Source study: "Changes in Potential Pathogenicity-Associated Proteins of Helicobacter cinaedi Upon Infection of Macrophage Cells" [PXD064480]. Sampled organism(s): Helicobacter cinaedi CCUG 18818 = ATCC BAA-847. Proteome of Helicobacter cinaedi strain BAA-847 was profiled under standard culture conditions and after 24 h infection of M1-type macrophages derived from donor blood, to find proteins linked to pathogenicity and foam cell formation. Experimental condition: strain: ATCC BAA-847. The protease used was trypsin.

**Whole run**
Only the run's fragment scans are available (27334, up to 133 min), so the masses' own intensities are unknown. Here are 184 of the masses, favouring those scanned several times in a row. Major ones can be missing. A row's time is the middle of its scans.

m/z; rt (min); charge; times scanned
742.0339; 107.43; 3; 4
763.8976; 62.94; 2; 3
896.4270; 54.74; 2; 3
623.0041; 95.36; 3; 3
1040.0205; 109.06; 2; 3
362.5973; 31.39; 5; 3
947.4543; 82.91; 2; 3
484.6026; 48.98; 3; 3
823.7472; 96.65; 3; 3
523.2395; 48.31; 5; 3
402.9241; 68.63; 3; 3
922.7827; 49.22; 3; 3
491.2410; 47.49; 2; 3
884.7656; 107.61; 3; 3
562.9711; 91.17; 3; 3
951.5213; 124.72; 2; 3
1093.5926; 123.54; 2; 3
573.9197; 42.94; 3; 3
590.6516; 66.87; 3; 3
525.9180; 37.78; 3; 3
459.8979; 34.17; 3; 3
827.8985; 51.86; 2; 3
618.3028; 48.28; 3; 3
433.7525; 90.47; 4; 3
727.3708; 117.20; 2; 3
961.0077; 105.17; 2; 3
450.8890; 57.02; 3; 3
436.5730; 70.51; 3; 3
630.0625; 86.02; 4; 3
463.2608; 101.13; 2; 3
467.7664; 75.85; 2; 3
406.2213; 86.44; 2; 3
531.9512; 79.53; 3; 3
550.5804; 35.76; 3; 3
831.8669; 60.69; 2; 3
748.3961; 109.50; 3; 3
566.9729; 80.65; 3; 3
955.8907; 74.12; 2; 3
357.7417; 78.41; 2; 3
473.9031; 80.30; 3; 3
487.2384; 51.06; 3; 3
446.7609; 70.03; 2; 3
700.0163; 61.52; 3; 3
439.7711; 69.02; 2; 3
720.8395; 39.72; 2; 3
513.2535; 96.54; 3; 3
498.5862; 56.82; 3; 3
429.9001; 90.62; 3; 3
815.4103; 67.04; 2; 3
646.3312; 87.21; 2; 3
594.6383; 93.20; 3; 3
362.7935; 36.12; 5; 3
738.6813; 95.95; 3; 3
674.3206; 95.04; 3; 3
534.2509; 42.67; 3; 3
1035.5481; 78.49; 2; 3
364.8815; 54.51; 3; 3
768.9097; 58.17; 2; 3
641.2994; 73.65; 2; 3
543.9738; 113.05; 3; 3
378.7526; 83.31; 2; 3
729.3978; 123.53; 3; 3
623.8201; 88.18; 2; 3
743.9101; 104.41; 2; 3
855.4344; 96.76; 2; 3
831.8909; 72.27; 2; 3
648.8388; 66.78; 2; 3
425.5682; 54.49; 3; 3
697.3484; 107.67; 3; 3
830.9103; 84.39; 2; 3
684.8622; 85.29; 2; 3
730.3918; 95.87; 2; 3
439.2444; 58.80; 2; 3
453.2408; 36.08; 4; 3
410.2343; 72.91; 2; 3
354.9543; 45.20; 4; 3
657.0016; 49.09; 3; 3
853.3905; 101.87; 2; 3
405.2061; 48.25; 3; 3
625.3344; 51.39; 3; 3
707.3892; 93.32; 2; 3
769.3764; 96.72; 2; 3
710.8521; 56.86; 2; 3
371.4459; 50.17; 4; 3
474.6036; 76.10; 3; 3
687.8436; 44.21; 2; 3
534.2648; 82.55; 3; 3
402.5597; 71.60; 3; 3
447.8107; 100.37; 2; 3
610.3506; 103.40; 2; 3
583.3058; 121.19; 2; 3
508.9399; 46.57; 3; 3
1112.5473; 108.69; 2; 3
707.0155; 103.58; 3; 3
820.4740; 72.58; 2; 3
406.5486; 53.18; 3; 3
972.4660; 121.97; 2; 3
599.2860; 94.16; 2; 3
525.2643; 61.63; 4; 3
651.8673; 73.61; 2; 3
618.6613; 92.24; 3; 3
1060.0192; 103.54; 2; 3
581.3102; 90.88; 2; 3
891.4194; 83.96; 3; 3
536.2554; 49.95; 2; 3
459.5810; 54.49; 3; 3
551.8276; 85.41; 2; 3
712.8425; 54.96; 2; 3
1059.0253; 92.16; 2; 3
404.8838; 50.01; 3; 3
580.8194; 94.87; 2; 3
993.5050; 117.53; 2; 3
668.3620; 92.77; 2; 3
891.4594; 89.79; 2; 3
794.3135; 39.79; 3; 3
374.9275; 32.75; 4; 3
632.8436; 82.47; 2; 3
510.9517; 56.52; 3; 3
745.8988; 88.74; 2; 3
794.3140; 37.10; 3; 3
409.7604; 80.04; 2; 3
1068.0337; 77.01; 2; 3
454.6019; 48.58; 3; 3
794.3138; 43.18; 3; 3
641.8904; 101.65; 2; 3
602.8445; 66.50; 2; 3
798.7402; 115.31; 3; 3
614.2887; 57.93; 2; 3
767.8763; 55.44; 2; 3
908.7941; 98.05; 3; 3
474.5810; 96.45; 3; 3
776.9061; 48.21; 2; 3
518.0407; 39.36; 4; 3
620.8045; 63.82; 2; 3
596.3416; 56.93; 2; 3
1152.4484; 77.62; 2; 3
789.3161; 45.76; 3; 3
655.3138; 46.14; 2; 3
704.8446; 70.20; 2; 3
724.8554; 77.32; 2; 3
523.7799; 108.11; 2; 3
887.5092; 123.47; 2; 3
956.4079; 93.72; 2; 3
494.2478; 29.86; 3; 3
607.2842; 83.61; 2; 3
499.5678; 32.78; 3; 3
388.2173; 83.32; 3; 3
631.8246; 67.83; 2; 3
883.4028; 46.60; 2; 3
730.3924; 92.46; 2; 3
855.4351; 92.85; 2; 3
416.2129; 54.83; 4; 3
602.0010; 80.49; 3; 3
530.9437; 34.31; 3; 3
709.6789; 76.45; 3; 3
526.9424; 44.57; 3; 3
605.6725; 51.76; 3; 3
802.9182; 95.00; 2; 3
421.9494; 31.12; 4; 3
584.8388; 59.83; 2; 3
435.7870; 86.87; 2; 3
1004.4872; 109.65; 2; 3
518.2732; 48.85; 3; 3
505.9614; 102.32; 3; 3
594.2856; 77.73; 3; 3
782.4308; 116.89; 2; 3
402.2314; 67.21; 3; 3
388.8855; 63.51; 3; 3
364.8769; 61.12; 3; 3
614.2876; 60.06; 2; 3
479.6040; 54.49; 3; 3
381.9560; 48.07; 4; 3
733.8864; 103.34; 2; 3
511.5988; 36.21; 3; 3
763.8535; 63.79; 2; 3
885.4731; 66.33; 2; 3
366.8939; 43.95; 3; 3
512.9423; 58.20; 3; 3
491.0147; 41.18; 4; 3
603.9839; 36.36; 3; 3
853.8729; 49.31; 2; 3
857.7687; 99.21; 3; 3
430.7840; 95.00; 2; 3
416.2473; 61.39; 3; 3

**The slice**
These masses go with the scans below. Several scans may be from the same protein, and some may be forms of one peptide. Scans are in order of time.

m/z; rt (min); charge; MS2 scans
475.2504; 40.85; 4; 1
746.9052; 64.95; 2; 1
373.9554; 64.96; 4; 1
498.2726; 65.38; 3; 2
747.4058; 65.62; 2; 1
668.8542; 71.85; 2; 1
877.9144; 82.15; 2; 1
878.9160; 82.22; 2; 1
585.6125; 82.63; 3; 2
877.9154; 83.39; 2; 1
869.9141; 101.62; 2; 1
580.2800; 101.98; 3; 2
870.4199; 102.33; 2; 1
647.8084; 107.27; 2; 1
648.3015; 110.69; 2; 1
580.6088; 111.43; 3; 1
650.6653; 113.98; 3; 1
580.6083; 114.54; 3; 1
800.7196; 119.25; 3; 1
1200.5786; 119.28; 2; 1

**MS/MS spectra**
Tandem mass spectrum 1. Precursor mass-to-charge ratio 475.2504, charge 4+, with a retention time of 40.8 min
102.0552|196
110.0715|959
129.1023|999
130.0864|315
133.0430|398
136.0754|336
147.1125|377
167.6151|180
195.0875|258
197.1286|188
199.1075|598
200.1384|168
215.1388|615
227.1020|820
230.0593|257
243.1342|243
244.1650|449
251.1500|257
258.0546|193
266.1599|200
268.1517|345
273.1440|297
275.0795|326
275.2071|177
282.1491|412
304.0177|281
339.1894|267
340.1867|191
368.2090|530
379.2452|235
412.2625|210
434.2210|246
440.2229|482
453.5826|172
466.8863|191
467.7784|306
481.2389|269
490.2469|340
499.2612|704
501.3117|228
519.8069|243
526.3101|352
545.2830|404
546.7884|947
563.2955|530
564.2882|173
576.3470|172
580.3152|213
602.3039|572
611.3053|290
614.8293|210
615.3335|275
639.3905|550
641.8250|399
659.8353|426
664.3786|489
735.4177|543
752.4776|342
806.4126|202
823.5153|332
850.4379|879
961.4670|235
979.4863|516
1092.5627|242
Best candidate: KLHSNPELEDAYRTPK, 0.99
Peak identities:
129.1023  y(1)-H2O
110.0715  Imm-H
546.7884  y(9)^2
850.4379  y(7)
227.1020  PE internal
215.1388  EL-CO internal
199.1075  TP internal
602.3039  y(10)-H2O^2
735.4177  y(6)
368.2090  y(6)^2
563.2955  b(5)-NH3
979.4863  y(8)
664.3786  y(5)
440.2229  y(11)^3
244.1650  y(2)
659.8353  y(11)^2
282.1491  b(5)-NH3^2
147.1125  y(1)
490.2469  y(8)^2
136.0754  Imm-Y
130.0864  y(1)-NH3
611.3053  y(10)^2
481.2389  y(8)-H2O^2
339.1894  b(6)^2
251.1500  LH internal
243.1342  EL internal
1092.5627  y(9)
379.2452  b(3)
961.4670  y(8)-H2O
501.3117  y(4)
580.3152  b(5)
806.4126  b(7)
102.0552  Imm-E
340.1867  PEL internal
Probably mixed in: C(cam)NLSQALINHKK, charge 3, m/z 475.93; its peaks: b(2) 275.0795, y(2) 275.2071, y(3) 412.2625, y(4) 526.3101, y(5) 639.3905, y(6) 752.4776, y(7) 823.5153

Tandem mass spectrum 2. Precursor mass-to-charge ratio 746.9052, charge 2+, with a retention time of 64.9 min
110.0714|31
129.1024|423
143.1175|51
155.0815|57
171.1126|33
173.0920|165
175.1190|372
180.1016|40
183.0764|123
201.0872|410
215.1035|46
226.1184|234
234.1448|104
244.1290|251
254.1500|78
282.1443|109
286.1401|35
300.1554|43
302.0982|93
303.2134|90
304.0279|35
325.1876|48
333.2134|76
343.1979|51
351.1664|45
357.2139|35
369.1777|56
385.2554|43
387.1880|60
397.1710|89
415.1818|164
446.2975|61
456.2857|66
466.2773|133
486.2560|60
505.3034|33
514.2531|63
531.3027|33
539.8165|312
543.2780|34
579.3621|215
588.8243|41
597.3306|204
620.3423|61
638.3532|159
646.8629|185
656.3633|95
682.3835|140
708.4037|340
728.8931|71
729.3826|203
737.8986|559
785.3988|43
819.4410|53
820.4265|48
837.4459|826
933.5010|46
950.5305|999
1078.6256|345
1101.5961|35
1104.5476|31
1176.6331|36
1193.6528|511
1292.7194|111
Best candidate: EAVDKLEELYKR, 0.99
Peak identities:
950.5305  y(7)
837.4459  y(6)
737.8986  precursor-H2O^2
1193.6528  y(9)
201.0872  b(2)
175.1190  y(1)
1078.6256  y(8)
708.4037  y(5)
539.8165  y(8)^2
244.1290  DK internal
579.3621  y(4)
597.3306  y(9)^2
646.8629  y(10)^2
173.0920  a(2)
415.1818  b(4)
638.3532  b(6)-H2O
682.3835  y(11)^2
466.2773  y(3)
183.0764  b(2)-H2O
1292.7194  y(10)
282.1443  b(3)-H2O
656.3633  b(6)
303.2134  y(2)
397.1710  b(4)-H2O
387.1880  a(4)
486.2560  DKLE internal
819.4410  y(6)-H2O
143.1175  AV-CO internal
343.1979  VDK internal
820.4265  y(6)-NH3
933.5010  y(7)-NH3
215.1035  VD internal
785.3988  b(7)
300.1554  b(3)
1176.6331  y(9)-NH3
286.1401  AVD internal
357.2139  DKL internal
543.2780  b(5)
531.3027  y(8)-NH3^2
171.1126  AV internal

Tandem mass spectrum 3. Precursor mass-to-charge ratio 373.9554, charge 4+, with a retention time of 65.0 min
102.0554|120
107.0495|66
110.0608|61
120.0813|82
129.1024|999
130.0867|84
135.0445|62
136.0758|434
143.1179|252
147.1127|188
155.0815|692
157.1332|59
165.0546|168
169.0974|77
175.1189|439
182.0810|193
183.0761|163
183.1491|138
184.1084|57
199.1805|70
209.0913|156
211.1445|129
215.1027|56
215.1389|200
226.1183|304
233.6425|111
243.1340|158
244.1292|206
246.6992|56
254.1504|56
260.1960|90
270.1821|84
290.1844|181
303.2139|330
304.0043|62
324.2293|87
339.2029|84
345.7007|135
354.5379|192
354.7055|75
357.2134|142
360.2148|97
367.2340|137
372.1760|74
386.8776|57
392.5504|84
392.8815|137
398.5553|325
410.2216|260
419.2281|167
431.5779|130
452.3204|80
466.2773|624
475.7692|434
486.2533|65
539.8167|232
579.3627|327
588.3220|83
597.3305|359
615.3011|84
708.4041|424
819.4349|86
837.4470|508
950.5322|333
The same neutral mass as scan 2, in a different charge state and at about the same time. Shared peaks include that scan's y(2), y(3), y(4), y(5), y(6), y(7), y(8)^2 and y(9)^2.
Best candidate: EAVDKLEELYKR, 0.99
Peak identities:
466.2773  y(3)
837.4470  y(6)
175.1189  y(1)
136.0758  Imm-Y
475.7692  y(7)^2
708.4041  y(5)
597.3305  y(9)^2
950.5322  y(7)
303.2139  y(2)
579.3627  y(4)
398.5553  y(9)^3
410.2216  y(6)-H2O^2
539.8167  y(8)^2
244.1292  DK internal
215.1389  LE-CO internal
290.1844  y(4)^2
419.2281  y(6)^2
183.0761  b(2)-H2O
243.1340  LE internal
357.2134  DKL internal
345.7007  y(5)-H2O^2
431.5779  y(10)^3
102.0554  a(1)
233.6425  y(3)^2
360.2148  y(8)^3
819.4349  y(6)-H2O
588.3220  y(9)-H2O^2
354.7055  y(5)^2
372.1760  LEE internal
486.2533  DKLE internal
215.1027  VD internal

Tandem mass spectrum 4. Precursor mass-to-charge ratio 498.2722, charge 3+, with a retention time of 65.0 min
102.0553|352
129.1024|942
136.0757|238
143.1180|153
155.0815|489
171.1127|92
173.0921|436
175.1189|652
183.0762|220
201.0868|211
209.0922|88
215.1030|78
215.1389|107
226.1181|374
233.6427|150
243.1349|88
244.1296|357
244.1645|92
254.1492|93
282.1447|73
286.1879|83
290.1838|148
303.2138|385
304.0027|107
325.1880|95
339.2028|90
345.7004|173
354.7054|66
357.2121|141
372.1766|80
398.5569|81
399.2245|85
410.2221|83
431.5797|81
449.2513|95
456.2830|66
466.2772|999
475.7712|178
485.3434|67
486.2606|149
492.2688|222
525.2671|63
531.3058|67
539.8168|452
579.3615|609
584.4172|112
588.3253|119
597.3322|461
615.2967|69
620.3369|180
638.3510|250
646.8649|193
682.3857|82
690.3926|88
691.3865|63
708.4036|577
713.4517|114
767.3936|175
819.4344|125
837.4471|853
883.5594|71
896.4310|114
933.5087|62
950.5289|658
The same neutral mass as scan 2, at another charge and at about the same time. Recurring here: scan 2's y(4), y(5), y(6), y(7), y(8)^2, y(9)^2, y(10)^2 and y(11)^2.
Best candidate: EAVDKLEELYKR, 0.99
Peak identities:
466.2772  y(3)
837.4471  y(6)
950.5289  y(7)
175.1189  y(1)
579.3615  y(4)
708.4036  y(5)
597.3322  y(9)^2
539.8168  y(8)^2
173.0921  a(2)
303.2138  y(2)
244.1296  DK internal
102.0553  a(1)
638.3510  b(6)-H2O
136.0757  Imm-Y
492.2688  precursor-H2O^3
183.0762  b(2)-H2O
201.0868  b(2)
646.8649  y(10)^2
475.7712  y(7)^2
767.3936  b(7)-H2O
345.7004  y(5)-H2O^2
143.1180  AV-CO internal
233.6427  y(3)^2
290.1838  y(4)^2
357.2121  DKL internal
819.4344  y(6)-H2O
588.3253  y(9)-H2O^2
896.4310  b(8)-H2O
215.1389  LE-CO internal
449.2513  y(3)-NH3
171.1127  AV internal
243.1349  LE internal
690.3926  y(5)-H2O
410.2221  y(6)-H2O^2
286.1879  y(2)-NH3
682.3857  y(11)^2
431.5797  y(10)^3
398.5569  y(9)^3
372.1766  LEE internal
215.1030  VD internal
282.1447  b(3)-H2O
531.3058  y(8)-NH3^2
456.2830  VDKL internal
354.7054  y(5)^2
525.2671  b(5)-H2O
933.5087  y(7)-NH3

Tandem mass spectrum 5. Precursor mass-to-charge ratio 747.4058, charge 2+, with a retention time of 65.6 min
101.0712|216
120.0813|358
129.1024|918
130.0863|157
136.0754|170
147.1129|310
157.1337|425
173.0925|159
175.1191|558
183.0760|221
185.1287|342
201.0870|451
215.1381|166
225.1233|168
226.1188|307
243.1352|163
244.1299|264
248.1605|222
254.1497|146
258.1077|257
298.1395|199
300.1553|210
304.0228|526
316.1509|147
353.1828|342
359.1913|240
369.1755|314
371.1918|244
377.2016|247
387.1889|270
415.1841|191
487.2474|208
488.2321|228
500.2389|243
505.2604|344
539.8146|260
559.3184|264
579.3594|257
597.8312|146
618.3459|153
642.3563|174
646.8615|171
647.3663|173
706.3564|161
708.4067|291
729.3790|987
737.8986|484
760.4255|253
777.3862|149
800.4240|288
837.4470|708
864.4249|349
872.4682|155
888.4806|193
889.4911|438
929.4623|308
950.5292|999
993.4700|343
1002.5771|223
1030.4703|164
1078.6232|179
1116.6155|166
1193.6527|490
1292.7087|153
Best candidate: EAVDKLEELYKR as its M+1 isotope, 0.99
Peak identities:
950.5292  y(7)
837.4470  y(6)
175.1191  y(1)
1193.6527  y(9)
737.8986  precursor-H2O^2
201.0870  b(2)
505.2604  b(9)-H2O^2
708.4067  y(5)
387.1889  a(4)
539.8146  y(8)^2
579.3594  y(4)
183.0760  b(2)-H2O
300.1553  b(3)
415.1841  b(4)
1078.6232  y(8)
647.3663  y(10)^2 isotope
646.8615  y(10)^2
136.0754  Imm-Y
173.0925  a(2)
1292.7087  y(10)

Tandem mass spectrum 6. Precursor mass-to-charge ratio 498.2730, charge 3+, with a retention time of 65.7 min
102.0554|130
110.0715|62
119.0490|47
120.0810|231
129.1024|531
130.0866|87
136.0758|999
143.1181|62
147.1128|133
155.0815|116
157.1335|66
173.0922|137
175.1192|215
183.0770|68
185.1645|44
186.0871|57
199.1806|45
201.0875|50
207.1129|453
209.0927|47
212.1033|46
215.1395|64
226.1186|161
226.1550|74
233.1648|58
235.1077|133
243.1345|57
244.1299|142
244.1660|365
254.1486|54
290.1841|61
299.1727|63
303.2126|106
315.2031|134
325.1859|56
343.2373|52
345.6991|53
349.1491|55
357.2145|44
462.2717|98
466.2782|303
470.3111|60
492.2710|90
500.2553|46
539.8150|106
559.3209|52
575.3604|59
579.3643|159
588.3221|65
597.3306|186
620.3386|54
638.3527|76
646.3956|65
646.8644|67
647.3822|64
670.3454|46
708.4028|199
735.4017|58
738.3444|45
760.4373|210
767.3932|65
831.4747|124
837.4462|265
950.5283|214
The same neutral mass as scan 2, in a different charge state. Recurring here: scan 2's y(3), y(4), y(5), y(6), y(7), y(8)^2, y(9)^2 and y(10)^2.
Best candidate: EAVDKLEELYKR, 0.99
Peak identities:
136.0758  Imm-Y
466.2782  y(3)
837.4462  y(6)
175.1192  y(1)
950.5283  y(7)
708.4028  y(5)
597.3306  y(9)^2
579.3643  y(4)
244.1299  DK internal
173.0922  a(2)
102.0554  a(1)
539.8150  y(8)^2
303.2126  y(2)
492.2710  precursor-H2O^3
638.3527  b(6)-H2O
183.0770  b(2)-H2O
646.8644  y(10)^2
588.3221  y(9)-H2O^2
767.3932  b(7)-H2O
215.1395  LE-CO internal
290.1841  y(4)^2
243.1345  LE internal
345.6991  y(5)-H2O^2
201.0875  b(2)
357.2145  DKL internal

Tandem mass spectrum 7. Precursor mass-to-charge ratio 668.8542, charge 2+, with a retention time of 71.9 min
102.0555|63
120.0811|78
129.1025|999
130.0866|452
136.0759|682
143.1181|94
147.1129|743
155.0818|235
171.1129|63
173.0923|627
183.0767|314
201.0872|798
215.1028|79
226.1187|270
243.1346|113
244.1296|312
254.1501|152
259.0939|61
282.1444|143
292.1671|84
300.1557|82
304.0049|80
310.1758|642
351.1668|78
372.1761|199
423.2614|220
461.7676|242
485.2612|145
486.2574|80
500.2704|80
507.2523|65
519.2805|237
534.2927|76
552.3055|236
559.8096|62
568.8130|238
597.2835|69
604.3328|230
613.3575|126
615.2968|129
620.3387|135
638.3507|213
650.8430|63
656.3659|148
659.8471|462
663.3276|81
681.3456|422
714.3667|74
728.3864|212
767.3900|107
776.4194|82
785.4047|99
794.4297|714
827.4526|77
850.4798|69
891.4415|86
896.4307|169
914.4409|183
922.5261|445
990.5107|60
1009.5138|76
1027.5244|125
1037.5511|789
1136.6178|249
Against scan 3, this peptide measures about 156.10 Da lighter. Moved by the same mass: that scan's y(2) to 147.1129 (y(1) here), y(3) to 310.1758 (y(2) here), y(4) to 423.2614 (y(3) here), y(5) to 552.3055 (y(4) here), y(6) to 681.3456 (y(5) here).
Best candidate: EAVDKLEELYK, 0.99
Peak identities:
129.1025  y(1)-H2O
201.0872  b(2)
1037.5511  y(8)
147.1129  y(1)
794.4297  y(6)
136.0759  Imm-Y
310.1758  y(2)
173.0923  a(2)
659.8471  precursor-H2O^2
130.0866  y(1)-NH3
922.5261  y(7)
681.3456  y(5)
183.0767  b(2)-H2O
244.1296  DK internal
1136.6178  y(9)
461.7676  y(7)^2
568.8130  y(9)^2
519.2805  y(8)^2
552.3055  y(4)
604.3328  y(10)^2
423.2614  y(3)
638.3507  b(6)-H2O
372.1761  LEE internal
914.4409  b(8)
896.4307  b(8)-H2O
656.3659  b(6)
485.2612  LEEL internal
282.1444  b(3)-H2O
1027.5244  b(9)
243.1346  LE internal
767.3900  b(7)-H2O
785.4047  b(7)
143.1181  AV-CO internal
292.1671  y(2)-H2O
776.4194  y(6)-H2O
300.1557  b(3)
500.2704  KLEE internal
486.2574  DKLE internal
215.1028  VD internal
534.2927  y(4)-H2O
1009.5138  b(9)-H2O
171.1129  AV internal
102.0555  a(1)
559.8096  y(9)-H2O^2
259.0939  EE internal

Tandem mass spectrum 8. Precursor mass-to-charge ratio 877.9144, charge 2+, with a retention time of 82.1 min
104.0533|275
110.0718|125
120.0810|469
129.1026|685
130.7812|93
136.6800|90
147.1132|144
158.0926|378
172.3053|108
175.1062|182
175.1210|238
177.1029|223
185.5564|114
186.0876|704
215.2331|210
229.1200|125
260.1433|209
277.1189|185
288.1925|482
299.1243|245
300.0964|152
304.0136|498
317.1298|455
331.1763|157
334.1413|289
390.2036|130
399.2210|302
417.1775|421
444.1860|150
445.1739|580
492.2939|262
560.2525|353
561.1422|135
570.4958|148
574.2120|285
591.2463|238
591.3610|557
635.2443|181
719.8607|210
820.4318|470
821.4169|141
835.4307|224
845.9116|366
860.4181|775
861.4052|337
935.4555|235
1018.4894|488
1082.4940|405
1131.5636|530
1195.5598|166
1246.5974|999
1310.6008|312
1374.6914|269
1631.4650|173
Best candidate: NAMKDIM(ox)DNDVGIFR, 0.99
Peak identities:
186.0876  b(2)
591.3610  y(5)
1018.4894  y(9)-CH4SO
820.4318  y(7)
120.0810  Imm-F
317.1298  b(3)
1082.4940  y(9)
158.0926  a(2)
845.9116  precursor-CH4SO^2
560.2525  b(5)
1310.6008  y(11)
574.2120  b(10)-NH3^2
104.0533  Imm-M
492.2939  y(4)
175.1210  y(1)
935.4555  y(8)
719.8607  y(12)^2
1195.5598  y(10)
300.0964  b(3)-NH3

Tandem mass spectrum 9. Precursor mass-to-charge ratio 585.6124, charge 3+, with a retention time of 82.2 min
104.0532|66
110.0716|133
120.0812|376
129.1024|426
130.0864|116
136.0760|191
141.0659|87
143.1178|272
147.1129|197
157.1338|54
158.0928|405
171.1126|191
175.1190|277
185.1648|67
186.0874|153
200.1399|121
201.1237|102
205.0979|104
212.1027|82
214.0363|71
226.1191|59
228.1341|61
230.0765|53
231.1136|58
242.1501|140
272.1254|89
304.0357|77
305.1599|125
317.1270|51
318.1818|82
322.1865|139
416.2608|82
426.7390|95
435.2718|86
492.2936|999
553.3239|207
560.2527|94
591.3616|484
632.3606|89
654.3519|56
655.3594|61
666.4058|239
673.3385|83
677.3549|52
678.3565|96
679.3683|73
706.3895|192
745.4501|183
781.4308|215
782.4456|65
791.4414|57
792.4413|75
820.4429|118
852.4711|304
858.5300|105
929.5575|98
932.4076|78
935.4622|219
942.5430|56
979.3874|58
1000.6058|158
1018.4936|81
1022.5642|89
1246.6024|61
The same neutral mass as scan 8, at another charge and at about the same time. Shared peaks include that scan's b(2), b(3), b(5), y(1), y(4), y(5), y(7) and y(8).
Best candidate: NAMKDIM(ox)DNDVGIFR, 0.99
Peak identities:
492.2936  y(4)
591.3616  y(5)
158.0928  a(2)
120.0812  Imm-F
175.1190  y(1)
143.1178  GI-CO internal
935.4622  y(8)
706.3895  y(6)
171.1126  GI internal
186.0874  b(2)
322.1865  y(2)
305.1599  y(2)-NH3
820.4429  y(7)
560.2527  b(5)
272.1254  DVG internal
435.2718  y(3)
673.3385  b(6)
318.1818  GIF internal
1018.4936  y(9)-CH4SO
104.0532  Imm-M
1246.6024  y(11)-CH4SO
230.0765  DN internal
317.1270  b(3)

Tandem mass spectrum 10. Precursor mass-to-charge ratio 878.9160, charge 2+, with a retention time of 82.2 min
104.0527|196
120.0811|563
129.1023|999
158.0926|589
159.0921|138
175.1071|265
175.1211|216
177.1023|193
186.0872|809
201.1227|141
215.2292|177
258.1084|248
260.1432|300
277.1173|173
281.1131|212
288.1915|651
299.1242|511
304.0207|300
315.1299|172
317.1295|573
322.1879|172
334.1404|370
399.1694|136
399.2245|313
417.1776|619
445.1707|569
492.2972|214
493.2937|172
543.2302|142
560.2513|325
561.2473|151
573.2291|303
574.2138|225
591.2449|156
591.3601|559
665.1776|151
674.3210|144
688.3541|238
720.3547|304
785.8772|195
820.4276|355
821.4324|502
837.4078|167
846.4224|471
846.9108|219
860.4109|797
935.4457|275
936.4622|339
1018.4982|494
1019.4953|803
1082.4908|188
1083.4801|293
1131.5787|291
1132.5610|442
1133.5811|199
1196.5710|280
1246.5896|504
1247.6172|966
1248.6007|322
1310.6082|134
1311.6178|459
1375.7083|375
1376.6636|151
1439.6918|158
Best candidate: NAMKDIM(ox)DNDVGIFR as its M+2 isotope, 0.99
Peak identities:
186.0872  b(2)
1019.4953  y(9)-CH4SO isotope
158.0926  a(2)
317.1295  b(3)
120.0811  Imm-F
591.3601  y(5)
821.4324  y(7) isotope
1018.4982  y(9)-CH4SO
1311.6178  y(11) isotope
820.4276  y(7)
560.2513  b(5)
1131.5787  y(10)-CH4SO
935.4457  y(8)
574.2138  b(10)-NH3^2
175.1211  y(1)
492.2972  y(4)
104.0527  Imm-M
1082.4908  y(9)
322.1879  y(2)
543.2302  b(5)-NH3
1310.6082  y(11)

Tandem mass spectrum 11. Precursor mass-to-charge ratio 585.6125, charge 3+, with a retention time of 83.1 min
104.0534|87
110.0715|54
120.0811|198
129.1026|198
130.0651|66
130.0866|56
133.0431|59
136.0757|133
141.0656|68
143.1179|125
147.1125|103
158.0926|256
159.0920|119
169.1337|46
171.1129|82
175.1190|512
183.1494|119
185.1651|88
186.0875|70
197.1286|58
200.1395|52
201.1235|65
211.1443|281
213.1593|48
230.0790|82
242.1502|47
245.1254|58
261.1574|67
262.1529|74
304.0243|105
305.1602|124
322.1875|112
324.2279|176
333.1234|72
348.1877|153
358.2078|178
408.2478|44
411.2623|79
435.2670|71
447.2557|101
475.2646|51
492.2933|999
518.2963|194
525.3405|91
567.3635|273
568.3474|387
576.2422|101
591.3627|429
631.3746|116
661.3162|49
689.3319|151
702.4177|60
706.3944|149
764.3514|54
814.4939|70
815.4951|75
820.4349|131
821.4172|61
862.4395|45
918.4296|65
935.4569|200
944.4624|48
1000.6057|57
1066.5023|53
The same precursor as scan 9. A modification may sit on another residue here, which would move the fragments between the two sites. Recurring here: scan 9's y(1), y(2), y(3), y(4), y(5), y(6), y(7) and y(8).
Best candidate: NAM(ox)KDIMDNDVGIFR, 0.99
Peak identities:
492.2933  y(4)
175.1190  y(1)
591.3627  y(5)
158.0926  a(2)
935.4569  y(8)
120.0811  Imm-F
689.3319  b(6)
706.3944  y(6)
820.4349  y(7)
143.1179  GI-CO internal
305.1602  y(2)-NH3
322.1875  y(2)
576.2422  b(5)
104.0534  Imm-M
171.1129  GI internal
230.0790  DN internal
333.1234  b(3)
435.2670  y(3)
186.0875  b(2)
918.4296  y(8)-NH3
1066.5023  y(9)
475.2646  y(4)-NH3

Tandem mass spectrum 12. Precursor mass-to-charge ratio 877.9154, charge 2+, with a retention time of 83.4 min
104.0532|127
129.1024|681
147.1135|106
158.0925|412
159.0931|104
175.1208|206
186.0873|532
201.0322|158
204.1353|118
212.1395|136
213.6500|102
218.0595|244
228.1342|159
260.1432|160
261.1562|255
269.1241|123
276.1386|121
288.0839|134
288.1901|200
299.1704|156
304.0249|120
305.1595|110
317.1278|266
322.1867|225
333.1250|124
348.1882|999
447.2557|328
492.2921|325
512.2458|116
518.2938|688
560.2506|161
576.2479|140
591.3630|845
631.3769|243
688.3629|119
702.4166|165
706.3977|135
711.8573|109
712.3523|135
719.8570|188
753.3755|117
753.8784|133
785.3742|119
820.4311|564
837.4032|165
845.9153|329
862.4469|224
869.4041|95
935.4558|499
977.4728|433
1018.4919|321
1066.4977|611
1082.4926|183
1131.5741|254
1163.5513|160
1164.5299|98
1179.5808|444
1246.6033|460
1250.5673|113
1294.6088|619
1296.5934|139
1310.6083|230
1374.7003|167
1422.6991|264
Same neutral mass as scan 11, in a different charge state and at about the same time. Shared peaks include that scan's y(1), y(2), y(4), y(5), y(6), y(7), y(8) and y(9).
Best candidate: NAM(ox)KDIMDNDVGIFR, 0.99
Peak identities:
591.3630  y(5)
1294.6088  y(11)
1066.4977  y(9)
820.4311  y(7)
186.0873  b(2)
935.4558  y(8)
1179.5808  y(10)
158.0925  a(2)
845.9153  precursor-CH4SO^2
492.2921  y(4)
1422.6991  y(12)
322.1867  y(2)
175.1208  y(1)
576.2479  b(5)
706.3977  y(6)
712.3523  y(12)^2 isotope
753.8784  y(13)-CH4SO^2 isotope
104.0532  Imm-M
333.1250  b(3)
269.1241  b(3)-CH4SO
785.3742  y(13)^2
753.3755  y(13)-CH4SO^2
512.2458  b(5)-CH4SO
305.1595  y(2)-NH3
711.8573  y(12)^2
869.4041  precursor-NH3^2

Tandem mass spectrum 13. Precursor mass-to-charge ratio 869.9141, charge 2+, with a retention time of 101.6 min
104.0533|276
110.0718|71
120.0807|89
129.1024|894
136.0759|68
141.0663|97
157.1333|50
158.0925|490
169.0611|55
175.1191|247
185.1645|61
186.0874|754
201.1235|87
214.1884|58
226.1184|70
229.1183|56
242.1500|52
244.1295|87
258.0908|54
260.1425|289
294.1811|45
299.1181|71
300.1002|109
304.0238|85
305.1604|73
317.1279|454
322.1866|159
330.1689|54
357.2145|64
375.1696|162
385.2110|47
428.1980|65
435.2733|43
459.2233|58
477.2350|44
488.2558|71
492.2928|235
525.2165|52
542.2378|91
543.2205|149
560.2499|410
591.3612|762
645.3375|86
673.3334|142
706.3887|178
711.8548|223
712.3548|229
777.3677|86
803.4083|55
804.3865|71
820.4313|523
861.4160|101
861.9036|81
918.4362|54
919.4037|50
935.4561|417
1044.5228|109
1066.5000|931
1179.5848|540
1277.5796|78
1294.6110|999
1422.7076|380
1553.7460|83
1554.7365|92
Against scan 8, this peptide measures about 16.00 Da lighter. Shared peaks include scan 8's b(2), b(3), b(5), y(1), y(4), y(5), y(7) and y(8). Shifted by that mass, divided by the ion's charge: scan 8's y(9) to 1066.5000, y(10) to 1179.5848, y(11) to 1294.6110, y(12)^2 to 711.8548.
Best candidate: NAMKDIMDNDVGIFR, 0.99
Peak identities:
1294.6110  y(11)
1066.5000  y(9)
591.3612  y(5)
186.0874  b(2)
1179.5848  y(10)
820.4313  y(7)
158.0925  a(2)
317.1279  b(3)
935.4561  y(8)
560.2499  b(5)
1422.7076  y(12)
260.1425  MK internal
104.0533  Imm-M
175.1191  y(1)
492.2928  y(4)
712.3548  y(12)^2 isotope
711.8548  y(12)^2
706.3887  y(6)
375.1696  MKD internal
322.1866  y(2)
543.2205  b(5)-NH3
673.3334  b(6)
300.1002  b(3)-NH3
1554.7365  y(13) isotope
542.2378  b(5)-H2O
120.0807  Imm-F
244.1295  KD internal
201.1235  DI-CO internal
645.3375  a(6)
1553.7460  y(13)
1277.5796  y(11)-NH3
305.1604  y(2)-NH3
299.1181  b(3)-H2O
488.2558  MKDI internal
428.1980  b(4)-NH3
357.2145  KDI internal
459.2233  y(8)-H2O^2
229.1183  DI internal
169.0611  b(2)-NH3
803.4083  y(7)-NH3
918.4362  y(8)-NH3
919.4037  b(8)
385.2110  DVGI internal
435.2733  y(3)

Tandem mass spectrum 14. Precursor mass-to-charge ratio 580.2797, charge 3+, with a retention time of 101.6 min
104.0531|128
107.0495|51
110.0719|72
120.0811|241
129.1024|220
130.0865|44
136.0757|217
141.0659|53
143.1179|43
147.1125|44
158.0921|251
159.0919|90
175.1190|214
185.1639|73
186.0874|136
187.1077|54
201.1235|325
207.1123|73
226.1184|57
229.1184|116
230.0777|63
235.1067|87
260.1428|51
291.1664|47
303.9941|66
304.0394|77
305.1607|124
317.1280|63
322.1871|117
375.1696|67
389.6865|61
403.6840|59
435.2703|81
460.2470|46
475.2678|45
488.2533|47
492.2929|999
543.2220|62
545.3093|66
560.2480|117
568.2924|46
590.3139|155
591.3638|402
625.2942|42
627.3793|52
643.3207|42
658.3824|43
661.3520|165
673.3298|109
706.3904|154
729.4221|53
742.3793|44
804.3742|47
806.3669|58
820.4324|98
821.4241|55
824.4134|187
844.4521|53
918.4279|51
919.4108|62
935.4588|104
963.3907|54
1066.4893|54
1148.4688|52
Same neutral mass as scan 13, at another charge and at about the same time. Shared peaks include that scan's y(2), y(3), y(4), y(5), y(6), y(7), y(8) and y(9).
Best candidate: NAMKDIMDNDVGIFR, 0.99
Peak identities:
492.2929  y(4)
591.3638  y(5)
201.1235  DI-CO internal
158.0921  a(2)
120.0811  Imm-F
175.1190  y(1)
706.3904  y(6)
186.0874  b(2)
104.0531  Imm-M
305.1607  y(2)-NH3
560.2480  b(5)
322.1871  y(2)
229.1184  DI internal
673.3298  b(6)
935.4588  y(8)
820.4324  y(7)
435.2703  y(3)
375.1696  MKD internal
230.0777  DN internal
317.1280  b(3)
919.4108  b(8)
543.2220  b(5)-NH3
1066.4893  y(9)
1148.4688  b(10)
260.1428  MK internal
918.4279  y(8)-NH3
804.3742  b(7)
488.2533  MKDI internal
475.2678  y(4)-NH3

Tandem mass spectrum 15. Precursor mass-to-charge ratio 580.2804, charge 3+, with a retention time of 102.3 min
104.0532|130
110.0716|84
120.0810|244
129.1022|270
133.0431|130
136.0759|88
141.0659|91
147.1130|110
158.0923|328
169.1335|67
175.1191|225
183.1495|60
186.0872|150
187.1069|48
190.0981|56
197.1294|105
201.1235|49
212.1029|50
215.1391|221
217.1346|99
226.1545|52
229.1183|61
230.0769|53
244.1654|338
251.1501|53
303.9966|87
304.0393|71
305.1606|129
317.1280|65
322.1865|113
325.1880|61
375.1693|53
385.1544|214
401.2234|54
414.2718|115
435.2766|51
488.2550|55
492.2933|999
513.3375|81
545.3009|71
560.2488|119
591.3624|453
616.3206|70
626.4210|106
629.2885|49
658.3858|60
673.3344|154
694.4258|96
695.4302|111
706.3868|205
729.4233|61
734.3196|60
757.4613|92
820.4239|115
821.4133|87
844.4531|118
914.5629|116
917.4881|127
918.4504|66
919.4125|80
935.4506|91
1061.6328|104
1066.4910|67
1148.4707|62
Same precursor as scan 14. Recurring here: that scan's y(2), y(3), y(4), y(5), y(6), y(7), y(8) and y(9).
Best candidate: NAMKDIMDNDVGIFR, 0.99
Peak identities:
492.2933  y(4)
591.3624  y(5)
158.0923  a(2)
120.0810  Imm-F
175.1191  y(1)
706.3868  y(6)
673.3344  b(6)
186.0872  b(2)
104.0532  Imm-M
305.1606  y(2)-NH3
560.2488  b(5)
820.4239  y(7)
322.1865  y(2)
935.4506  y(8)
1066.4910  y(9)
317.1280  b(3)
1148.4707  b(10)
229.1183  DI internal
488.2550  MKDI internal
230.0769  DN internal
375.1693  MKD internal
435.2766  y(3)
201.1235  DI-CO internal
Probably mixed in: EIC(cam)MLVGLPK, charge 2, m/z 580.31; its peaks: y(1) 147.1130, y(2) 244.1654, y(4) 414.2718, y(5) 513.3375, y(6) 626.4210, y(7) 757.4613, y(8) 917.4881

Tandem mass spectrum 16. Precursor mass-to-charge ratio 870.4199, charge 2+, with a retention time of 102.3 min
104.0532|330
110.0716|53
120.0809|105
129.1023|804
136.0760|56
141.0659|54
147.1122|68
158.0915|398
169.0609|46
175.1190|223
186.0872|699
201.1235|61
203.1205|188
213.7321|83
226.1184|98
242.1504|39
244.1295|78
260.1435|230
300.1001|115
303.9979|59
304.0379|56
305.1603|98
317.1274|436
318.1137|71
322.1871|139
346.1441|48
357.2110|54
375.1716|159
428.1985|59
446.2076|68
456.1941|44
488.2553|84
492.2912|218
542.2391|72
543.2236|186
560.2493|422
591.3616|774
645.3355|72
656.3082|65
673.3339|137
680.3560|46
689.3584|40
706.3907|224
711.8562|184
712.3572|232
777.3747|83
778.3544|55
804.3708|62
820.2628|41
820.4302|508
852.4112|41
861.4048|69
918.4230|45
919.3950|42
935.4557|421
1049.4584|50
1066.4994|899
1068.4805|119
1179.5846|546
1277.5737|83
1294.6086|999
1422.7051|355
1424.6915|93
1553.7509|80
Best candidate: NAMKDIMDNDVGIFR as its M+1 isotope, 0.99
Peak identities:
1294.6086  y(11)
1066.4994  y(9)
591.3616  y(5)
186.0872  b(2)
1179.5846  y(10)
820.4302  y(7)
317.1274  b(3)
560.2493  b(5)
935.4557  y(8)
158.0915  a(2)
1422.7051  y(12)
104.0532  Imm-M
712.3572  y(12)^2 isotope
260.1435  MK internal
706.3907  y(6)
175.1190  y(1)
492.2912  y(4)
543.2236  b(5)-NH3
711.8562  y(12)^2
375.1716  MKD internal
322.1871  y(2)
673.3339  b(6)
300.1001  b(3)-NH3
120.0809  Imm-F
305.1603  y(2)-NH3
488.2553  MKDI internal
777.3747  y(13)^2
1277.5737  y(11)-NH3
1553.7509  y(13)
244.1295  KD internal
542.2391  b(5)-H2O
645.3355  a(6)
861.4048  precursor-NH3^2
446.2076  AMKD internal
656.3082  b(6)-NH3
804.3708  b(7)
428.1985  b(4)-NH3
357.2110  KDI internal
169.0609  b(2)-NH3
918.4230  y(8)-NH3
919.3950  b(8)
689.3584  y(6)-NH3

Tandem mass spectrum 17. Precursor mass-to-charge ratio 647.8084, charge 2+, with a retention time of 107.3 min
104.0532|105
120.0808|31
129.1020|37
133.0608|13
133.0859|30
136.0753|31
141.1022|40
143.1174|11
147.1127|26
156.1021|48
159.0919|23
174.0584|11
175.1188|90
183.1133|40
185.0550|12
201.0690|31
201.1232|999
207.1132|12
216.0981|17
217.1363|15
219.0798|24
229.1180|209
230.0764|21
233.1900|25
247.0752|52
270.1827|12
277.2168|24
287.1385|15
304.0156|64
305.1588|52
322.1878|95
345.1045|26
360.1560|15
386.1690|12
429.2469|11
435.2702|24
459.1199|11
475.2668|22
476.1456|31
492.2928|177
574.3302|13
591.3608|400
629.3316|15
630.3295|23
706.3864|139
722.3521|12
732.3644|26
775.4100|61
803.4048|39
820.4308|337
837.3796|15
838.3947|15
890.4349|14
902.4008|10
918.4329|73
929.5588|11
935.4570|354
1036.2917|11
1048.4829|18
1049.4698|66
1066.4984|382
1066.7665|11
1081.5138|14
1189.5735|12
Compared with scan 13, the neutral mass is about 444.21 Da lighter. The peaks in common include scan 13's y(2), y(3), y(4), y(5), y(6), y(7), y(8) and y(9). Moved by the same mass: that scan's b(6) to 229.1180 (b(2) here).
Best candidate: DIMDNDVGIFR, 0.99
Peak identities:
201.1232  a(2)
591.3608  y(5)
1066.4984  y(9)
935.4570  y(8)
820.4308  y(7)
229.1180  b(2)
492.2928  y(4)
706.3864  y(6)
104.0532  Imm-M
322.1878  y(2)
175.1188  y(1)
918.4329  y(8)-NH3
1049.4698  y(9)-NH3
305.1588  y(2)-NH3
247.0752  MD internal
803.4048  y(7)-NH3
476.1456  MDND internal
120.0808  Imm-F
345.1045  DND internal
219.0798  MD-CO internal
435.2702  y(3)
475.2668  y(4)-NH3
230.0764  DN internal
1048.4829  y(9)-H2O
360.1560  b(3)
574.3302  y(5)-NH3
386.1690  NDVG internal
270.1827  VGI internal

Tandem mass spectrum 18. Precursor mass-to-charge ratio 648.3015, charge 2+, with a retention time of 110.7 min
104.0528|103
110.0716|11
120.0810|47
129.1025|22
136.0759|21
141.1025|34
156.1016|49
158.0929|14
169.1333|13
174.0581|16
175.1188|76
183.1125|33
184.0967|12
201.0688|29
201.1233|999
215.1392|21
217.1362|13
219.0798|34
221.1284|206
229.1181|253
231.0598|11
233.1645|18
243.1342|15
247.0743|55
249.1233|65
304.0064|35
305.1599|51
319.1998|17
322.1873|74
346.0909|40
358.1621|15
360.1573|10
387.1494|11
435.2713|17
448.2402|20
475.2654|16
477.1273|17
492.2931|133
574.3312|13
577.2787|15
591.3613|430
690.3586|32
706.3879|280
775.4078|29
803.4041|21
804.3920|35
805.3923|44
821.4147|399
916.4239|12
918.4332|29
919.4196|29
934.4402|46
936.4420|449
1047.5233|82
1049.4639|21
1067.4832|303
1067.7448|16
Compared with scan 17, the neutral mass is about 0.99 Da heavier. The peaks in common include scan 17's b(2), b(3), y(1), y(2), y(3), y(4), y(5) and y(6). Moved by the same mass: that scan's y(7) to 821.4147, y(8) to 936.4420, y(9) to 1067.4832.
Best candidate: DIMDN(deam)DVGIFR, 0.99
Peak identities:
201.1233  a(2)
936.4420  y(8)
591.3613  y(5)
821.4147  y(7)
1067.4832  y(9)
706.3879  y(6)
229.1181  b(2)
492.2931  y(4)
104.0528  Imm-M
175.1188  y(1)
322.1873  y(2)
247.0743  MD internal
305.1599  y(2)-NH3
120.0810  Imm-F
346.0909  DN(deam)D internal
804.3920  y(7)-NH3
219.0798  MD-CO internal
918.4332  y(8)-H2O
919.4196  y(8)-NH3
803.4041  y(7)-H2O
1049.4639  y(9)-H2O
477.1273  MDN(deam)D internal
435.2713  y(3)
475.2654  y(4)-NH3
158.0929  y(1)-NH3
574.3312  y(5)-NH3
231.0598  DN(deam) internal
387.1494  N(deam)DVG internal
360.1573  b(3)

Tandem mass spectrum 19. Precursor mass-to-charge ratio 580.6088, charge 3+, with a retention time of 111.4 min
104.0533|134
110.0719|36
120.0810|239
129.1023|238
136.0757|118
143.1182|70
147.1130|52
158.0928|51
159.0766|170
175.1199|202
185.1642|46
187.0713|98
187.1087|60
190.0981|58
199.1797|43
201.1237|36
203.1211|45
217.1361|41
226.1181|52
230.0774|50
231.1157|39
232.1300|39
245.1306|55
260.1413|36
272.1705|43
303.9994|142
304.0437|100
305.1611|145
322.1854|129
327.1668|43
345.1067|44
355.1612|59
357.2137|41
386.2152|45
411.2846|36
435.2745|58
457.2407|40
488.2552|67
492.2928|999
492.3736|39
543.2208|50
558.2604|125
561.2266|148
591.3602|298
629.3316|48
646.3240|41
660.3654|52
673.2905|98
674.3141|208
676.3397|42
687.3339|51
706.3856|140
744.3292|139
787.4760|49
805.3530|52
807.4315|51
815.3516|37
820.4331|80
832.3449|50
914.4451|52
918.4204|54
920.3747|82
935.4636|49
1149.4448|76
Compared with scan 15, this peptide measures about 0.99 Da heavier. Recurring here: scan 15's y(1), y(2), y(3), y(4), y(5), y(6), y(7) and y(8). Moved by the same mass: scan 15's b(2) to 187.0713, b(5) to 561.2266, b(6) to 674.3141, b(10) to 1149.4448.
Best candidate: N(deam)AMKDIMDNDVGIFR, 0.98
Peak identities:
492.2928  y(4)
591.3602  y(5)
120.0810  Imm-F
674.3141  b(6)
175.1199  y(1)
159.0766  a(2)
561.2266  b(5)
305.1611  y(2)-NH3
706.3856  y(6)
104.0533  Imm-M
322.1854  y(2)
187.0713  b(2)
920.3747  b(8)
820.4331  y(7)
1149.4448  b(10)
488.2552  MKDI internal
435.2745  y(3)
245.1306  IM internal
918.4204  y(8)-NH3
805.3530  b(7)
158.0928  y(1)-NH3
230.0774  DN internal
543.2208  b(5)-H2O
935.4636  y(8)
646.3240  a(6)
217.1361  IM-CO internal
357.2137  KDI internal
260.1413  MK internal

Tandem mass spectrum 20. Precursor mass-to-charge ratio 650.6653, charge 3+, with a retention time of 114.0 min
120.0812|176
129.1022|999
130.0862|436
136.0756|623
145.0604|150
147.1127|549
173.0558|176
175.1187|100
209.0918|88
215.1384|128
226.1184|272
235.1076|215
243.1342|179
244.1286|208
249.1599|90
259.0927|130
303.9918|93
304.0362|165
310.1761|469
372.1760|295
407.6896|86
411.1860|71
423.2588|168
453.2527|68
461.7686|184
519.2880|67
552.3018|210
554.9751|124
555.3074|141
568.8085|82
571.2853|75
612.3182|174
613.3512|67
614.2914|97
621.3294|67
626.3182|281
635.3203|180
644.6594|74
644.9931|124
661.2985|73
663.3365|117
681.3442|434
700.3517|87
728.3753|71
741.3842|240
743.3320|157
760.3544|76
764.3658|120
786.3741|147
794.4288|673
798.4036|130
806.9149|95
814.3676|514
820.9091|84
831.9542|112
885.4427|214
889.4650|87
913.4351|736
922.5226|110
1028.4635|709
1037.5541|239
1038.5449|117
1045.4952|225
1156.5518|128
Against scan 7, the neutral mass is about 613.28 Da heavier. Shared peaks include scan 7's y(3), y(4), y(5), y(6), y(7), y(7)^2, y(8) and y(9)^2. Moved by the same mass: that scan's b(2) to 814.3676 (b(8) here), b(3) to 913.4351 (b(9) here).
Best candidate: DGDGLREAVDKLEELYK, 0.99
Peak identities:
129.1022  y(1)-H2O
913.4351  b(9)
1028.4635  b(10)
794.4288  y(6)
136.0756  Imm-Y
147.1127  y(1)
814.3676  b(8)
310.1761  y(2)
130.0862  y(1)-NH3
681.3442  y(5)
372.1760  LEE internal
626.3182  b(12)-H2O^2
1037.5541  y(8)
885.4427  a(9)
552.3018  y(4)
244.1286  DK internal
461.7686  y(7)^2
635.3203  b(12)^2
243.1342  LE internal
173.0558  b(2)
612.3182  y(16)^3
423.2588  y(3)
743.3320  b(7)
145.0604  a(2)
786.3741  a(8)
555.3074  y(14)^3 isotope
259.0927  EE internal
1156.5518  b(11)
215.1384  LE-CO internal
644.9931  precursor-NH3^3
554.9751  y(14)^3
764.3658  b(14)^2
663.3365  y(5)-H2O
831.9542  y(14)^2
922.5226  y(7)
614.2914  b(6)
889.4650  y(15)^2
407.6896  b(8)^2
820.9091  b(15)^2
568.8085  y(9)^2
644.6594  precursor-H2O^3
453.2527  y(7)-NH3^2

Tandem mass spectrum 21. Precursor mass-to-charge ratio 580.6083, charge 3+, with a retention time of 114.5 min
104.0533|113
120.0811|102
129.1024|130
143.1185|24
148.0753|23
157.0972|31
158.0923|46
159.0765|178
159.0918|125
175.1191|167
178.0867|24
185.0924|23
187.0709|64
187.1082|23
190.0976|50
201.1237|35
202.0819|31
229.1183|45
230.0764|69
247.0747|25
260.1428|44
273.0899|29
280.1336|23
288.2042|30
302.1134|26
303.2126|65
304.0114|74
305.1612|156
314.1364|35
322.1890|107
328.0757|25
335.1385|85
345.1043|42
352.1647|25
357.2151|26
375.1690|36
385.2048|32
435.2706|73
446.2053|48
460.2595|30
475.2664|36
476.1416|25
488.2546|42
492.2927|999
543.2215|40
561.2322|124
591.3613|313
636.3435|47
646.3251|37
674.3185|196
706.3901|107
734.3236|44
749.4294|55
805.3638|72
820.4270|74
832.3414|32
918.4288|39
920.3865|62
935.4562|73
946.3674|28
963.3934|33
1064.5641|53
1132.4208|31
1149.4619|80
The same precursor as scan 19, but 3 min later. Shared peaks include that scan's y(1), y(2), y(3), y(4), y(5), y(6), y(7) and y(8).
Best candidate: N(deam)AMKDIMDNDVGIFR, 0.99
Peak identities:
492.2927  y(4)
591.3613  y(5)
674.3185  b(6)
159.0765  a(2)
175.1191  y(1)
305.1612  y(2)-NH3
129.1024  VG-CO internal
561.2322  b(5)
104.0533  Imm-M
322.1890  y(2)
706.3901  y(6)
120.0811  Imm-F
1149.4619  b(10)
820.4270  y(7)
435.2706  y(3)
935.4562  y(8)
805.3638  b(7)
230.0764  DN internal
187.0709  b(2)
920.3865  b(8)
446.2053  b(4)
158.0923  y(1)-NH3
229.1183  DI internal
260.1428  MK internal
345.1043  DND internal
488.2546  MKDI internal
543.2215  b(5)-H2O
918.4288  y(8)-NH3
646.3251  a(6)
475.2664  y(4)-NH3
375.1690  MKD internal
201.1237  DI-CO internal
385.2048  DVGI internal
1132.4208  b(10)-NH3
202.0819  DN-CO internal
157.0972  VG internal
357.2151  KDI internal
476.1416  MDND internal
247.0747  MD internal

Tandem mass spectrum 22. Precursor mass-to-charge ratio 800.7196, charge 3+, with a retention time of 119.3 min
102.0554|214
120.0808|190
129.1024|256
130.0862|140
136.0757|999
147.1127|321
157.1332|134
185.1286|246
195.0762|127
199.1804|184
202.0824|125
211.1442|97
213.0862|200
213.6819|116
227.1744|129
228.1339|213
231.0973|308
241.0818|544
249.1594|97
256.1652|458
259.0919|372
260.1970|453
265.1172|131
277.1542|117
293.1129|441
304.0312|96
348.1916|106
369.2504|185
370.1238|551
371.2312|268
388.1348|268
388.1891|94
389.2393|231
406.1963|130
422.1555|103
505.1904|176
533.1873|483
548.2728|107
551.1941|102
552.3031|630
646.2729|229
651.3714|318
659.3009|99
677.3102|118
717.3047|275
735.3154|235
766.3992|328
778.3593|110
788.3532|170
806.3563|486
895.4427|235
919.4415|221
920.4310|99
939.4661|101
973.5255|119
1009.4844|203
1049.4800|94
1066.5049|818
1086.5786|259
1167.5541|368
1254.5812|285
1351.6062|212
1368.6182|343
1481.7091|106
Best candidate: EEEYLAALLNSTGNEDVYELK, 0.99
Peak identities:
136.0757  Imm-Y
1066.5049  y(9)
552.3031  y(4)
370.1238  b(3)-H2O
241.0818  b(2)-H2O
806.3563  b(7)
533.1873  b(4)-H2O
256.1652  LAA internal
260.1970  y(2)
293.1129  EY internal
259.0919  b(2)
1167.5541  y(10)
1368.6182  y(12)
766.3992  y(6)
147.1127  y(1)
651.3714  y(5)
231.0973  a(2)
1254.5812  y(11)
717.3047  b(6)-H2O
371.2312  y(3)-H2O
388.1348  b(3)
129.1024  y(1)-H2O
185.1286  LA internal
735.3154  b(6)
895.4427  y(7)
389.2393  y(3)
646.2729  b(5)-H2O
919.4415  b(8)
102.0554  a(1)
228.1339  LN internal
1351.6062  y(12)-NH3
1009.4844  y(8)
369.2504  LAAL internal
199.1804  LL-CO internal
788.3532  b(7)-H2O
130.0862  y(1)-NH3
157.1332  LA-CO internal
265.1172  EY-CO internal
406.1963  EYL internal
227.1744  LL internal
202.0824  NS internal
277.1542  YL internal
778.3593  a(7)
1481.7091  y(13)
348.1916  YLA internal
422.1555  EEY internal
551.1941  b(4)
249.1594  YL-CO internal
388.1891  EYL-H2O internal
1049.4800  y(9)-NH3

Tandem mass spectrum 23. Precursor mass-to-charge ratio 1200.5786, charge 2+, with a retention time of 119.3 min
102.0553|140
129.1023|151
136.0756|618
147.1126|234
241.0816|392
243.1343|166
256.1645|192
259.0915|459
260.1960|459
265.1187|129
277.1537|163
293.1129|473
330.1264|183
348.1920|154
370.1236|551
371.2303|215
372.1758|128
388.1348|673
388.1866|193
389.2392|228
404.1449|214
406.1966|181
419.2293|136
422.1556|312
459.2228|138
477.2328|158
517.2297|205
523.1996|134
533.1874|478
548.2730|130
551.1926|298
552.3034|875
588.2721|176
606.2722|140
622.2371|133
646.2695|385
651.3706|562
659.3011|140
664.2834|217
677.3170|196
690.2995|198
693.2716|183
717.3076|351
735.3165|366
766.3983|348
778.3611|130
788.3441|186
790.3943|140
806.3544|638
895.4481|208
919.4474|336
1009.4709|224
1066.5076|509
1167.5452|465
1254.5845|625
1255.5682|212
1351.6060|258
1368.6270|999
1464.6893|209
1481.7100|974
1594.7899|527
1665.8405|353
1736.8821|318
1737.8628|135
Same neutral mass as scan 22, in a different charge state and at about the same time. Shared peaks include that scan's y(6), y(7), y(8), y(9), y(10), y(11), y(12) and y(13).
Best candidate: EEEYLAALLNSTGNEDVYELK, 0.99
Peak identities:
1368.6270  y(12)
1481.7100  y(13)
552.3034  y(4)
388.1348  b(3)
806.3544  b(7)
1254.5845  y(11)
136.0756  Imm-Y
651.3706  y(5)
370.1236  b(3)-H2O
1594.7899  y(14)
1066.5076  y(9)
533.1874  b(4)-H2O
293.1129  EY internal
1167.5452  y(10)
259.0915  b(2)
260.1960  y(2)
241.0816  b(2)-H2O
646.2695  b(5)-H2O
735.3165  b(6)
1665.8405  y(15)
717.3076  b(6)-H2O
766.3983  y(6)
919.4474  b(8)
1736.8821  y(16)
422.1556  EEY internal
551.1926  b(4)
1351.6060  y(12)-NH3
147.1126  y(1)
389.2392  y(3)
1009.4709  y(8)
664.2834  b(5)
371.2303  y(3)-H2O
404.1449  EEY-H2O internal
1464.6893  y(13)-NH3
895.4481  y(7)
388.1866  EYL-H2O internal
256.1645  LAA internal
788.3441  b(7)-H2O
406.1966  EYL internal
243.1343  EL internal
277.1537  YL internal
477.2328  EYLA internal
348.1920  YLA internal
129.1023  y(1)-H2O
102.0553  a(1)
419.2293  YLAA internal
523.1996  a(4)
778.3611  a(7)
265.1187  EY-CO internal

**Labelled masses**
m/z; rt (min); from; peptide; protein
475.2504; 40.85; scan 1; KLHSNPELEDAYRTPK; frdA
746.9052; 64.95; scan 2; EAVDKLEELYKR; frdA
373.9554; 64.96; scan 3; EAVDKLEELYKR; frdA
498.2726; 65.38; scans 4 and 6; EAVDKLEELYKR; frdA
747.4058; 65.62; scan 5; EAVDKLEELYKR as its M+1 isotope; frdA
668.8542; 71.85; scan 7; EAVDKLEELYK; frdA
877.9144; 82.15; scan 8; NAMKDIM(ox)DNDVGIFR; frdA
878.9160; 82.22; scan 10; NAMKDIM(ox)DNDVGIFR as its M+2 isotope; frdA
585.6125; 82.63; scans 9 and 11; NAM(ox)KDIMDNDVGIFR; frdA
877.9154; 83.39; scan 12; NAM(ox)KDIMDNDVGIFR; frdA
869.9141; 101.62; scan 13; NAMKDIMDNDVGIFR; frdA
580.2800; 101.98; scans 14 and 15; NAMKDIMDNDVGIFR; frdA
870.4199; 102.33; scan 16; NAMKDIMDNDVGIFR as its M+1 isotope; frdA
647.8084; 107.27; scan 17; DIMDNDVGIFR; frdA
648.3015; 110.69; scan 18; DIMDN(deam)DVGIFR; frdA
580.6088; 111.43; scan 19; N(deam)AMKDIMDNDVGIFR; frdA
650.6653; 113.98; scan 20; DGDGLREAVDKLEELYK; frdA
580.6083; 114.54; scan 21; N(deam)AMKDIMDNDVGIFR; frdA
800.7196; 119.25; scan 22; EEEYLAALLNSTGNEDVYELK; frdA
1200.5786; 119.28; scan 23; EEEYLAALLNSTGNEDVYELK; frdA

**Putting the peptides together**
- Scans 1, 2, 3, 4, 5, 6, 7, 8, 9, 10, 11, 12, 13, 14, 15, 16, 17, 18, 19, 20, 21, 22 and 23: 7 peptides of Fumarate reductase flavoprotein subunit (frdA, A0AAI8MPC7). These scans cover residues 449-502 and 512-527 of its 658 residues.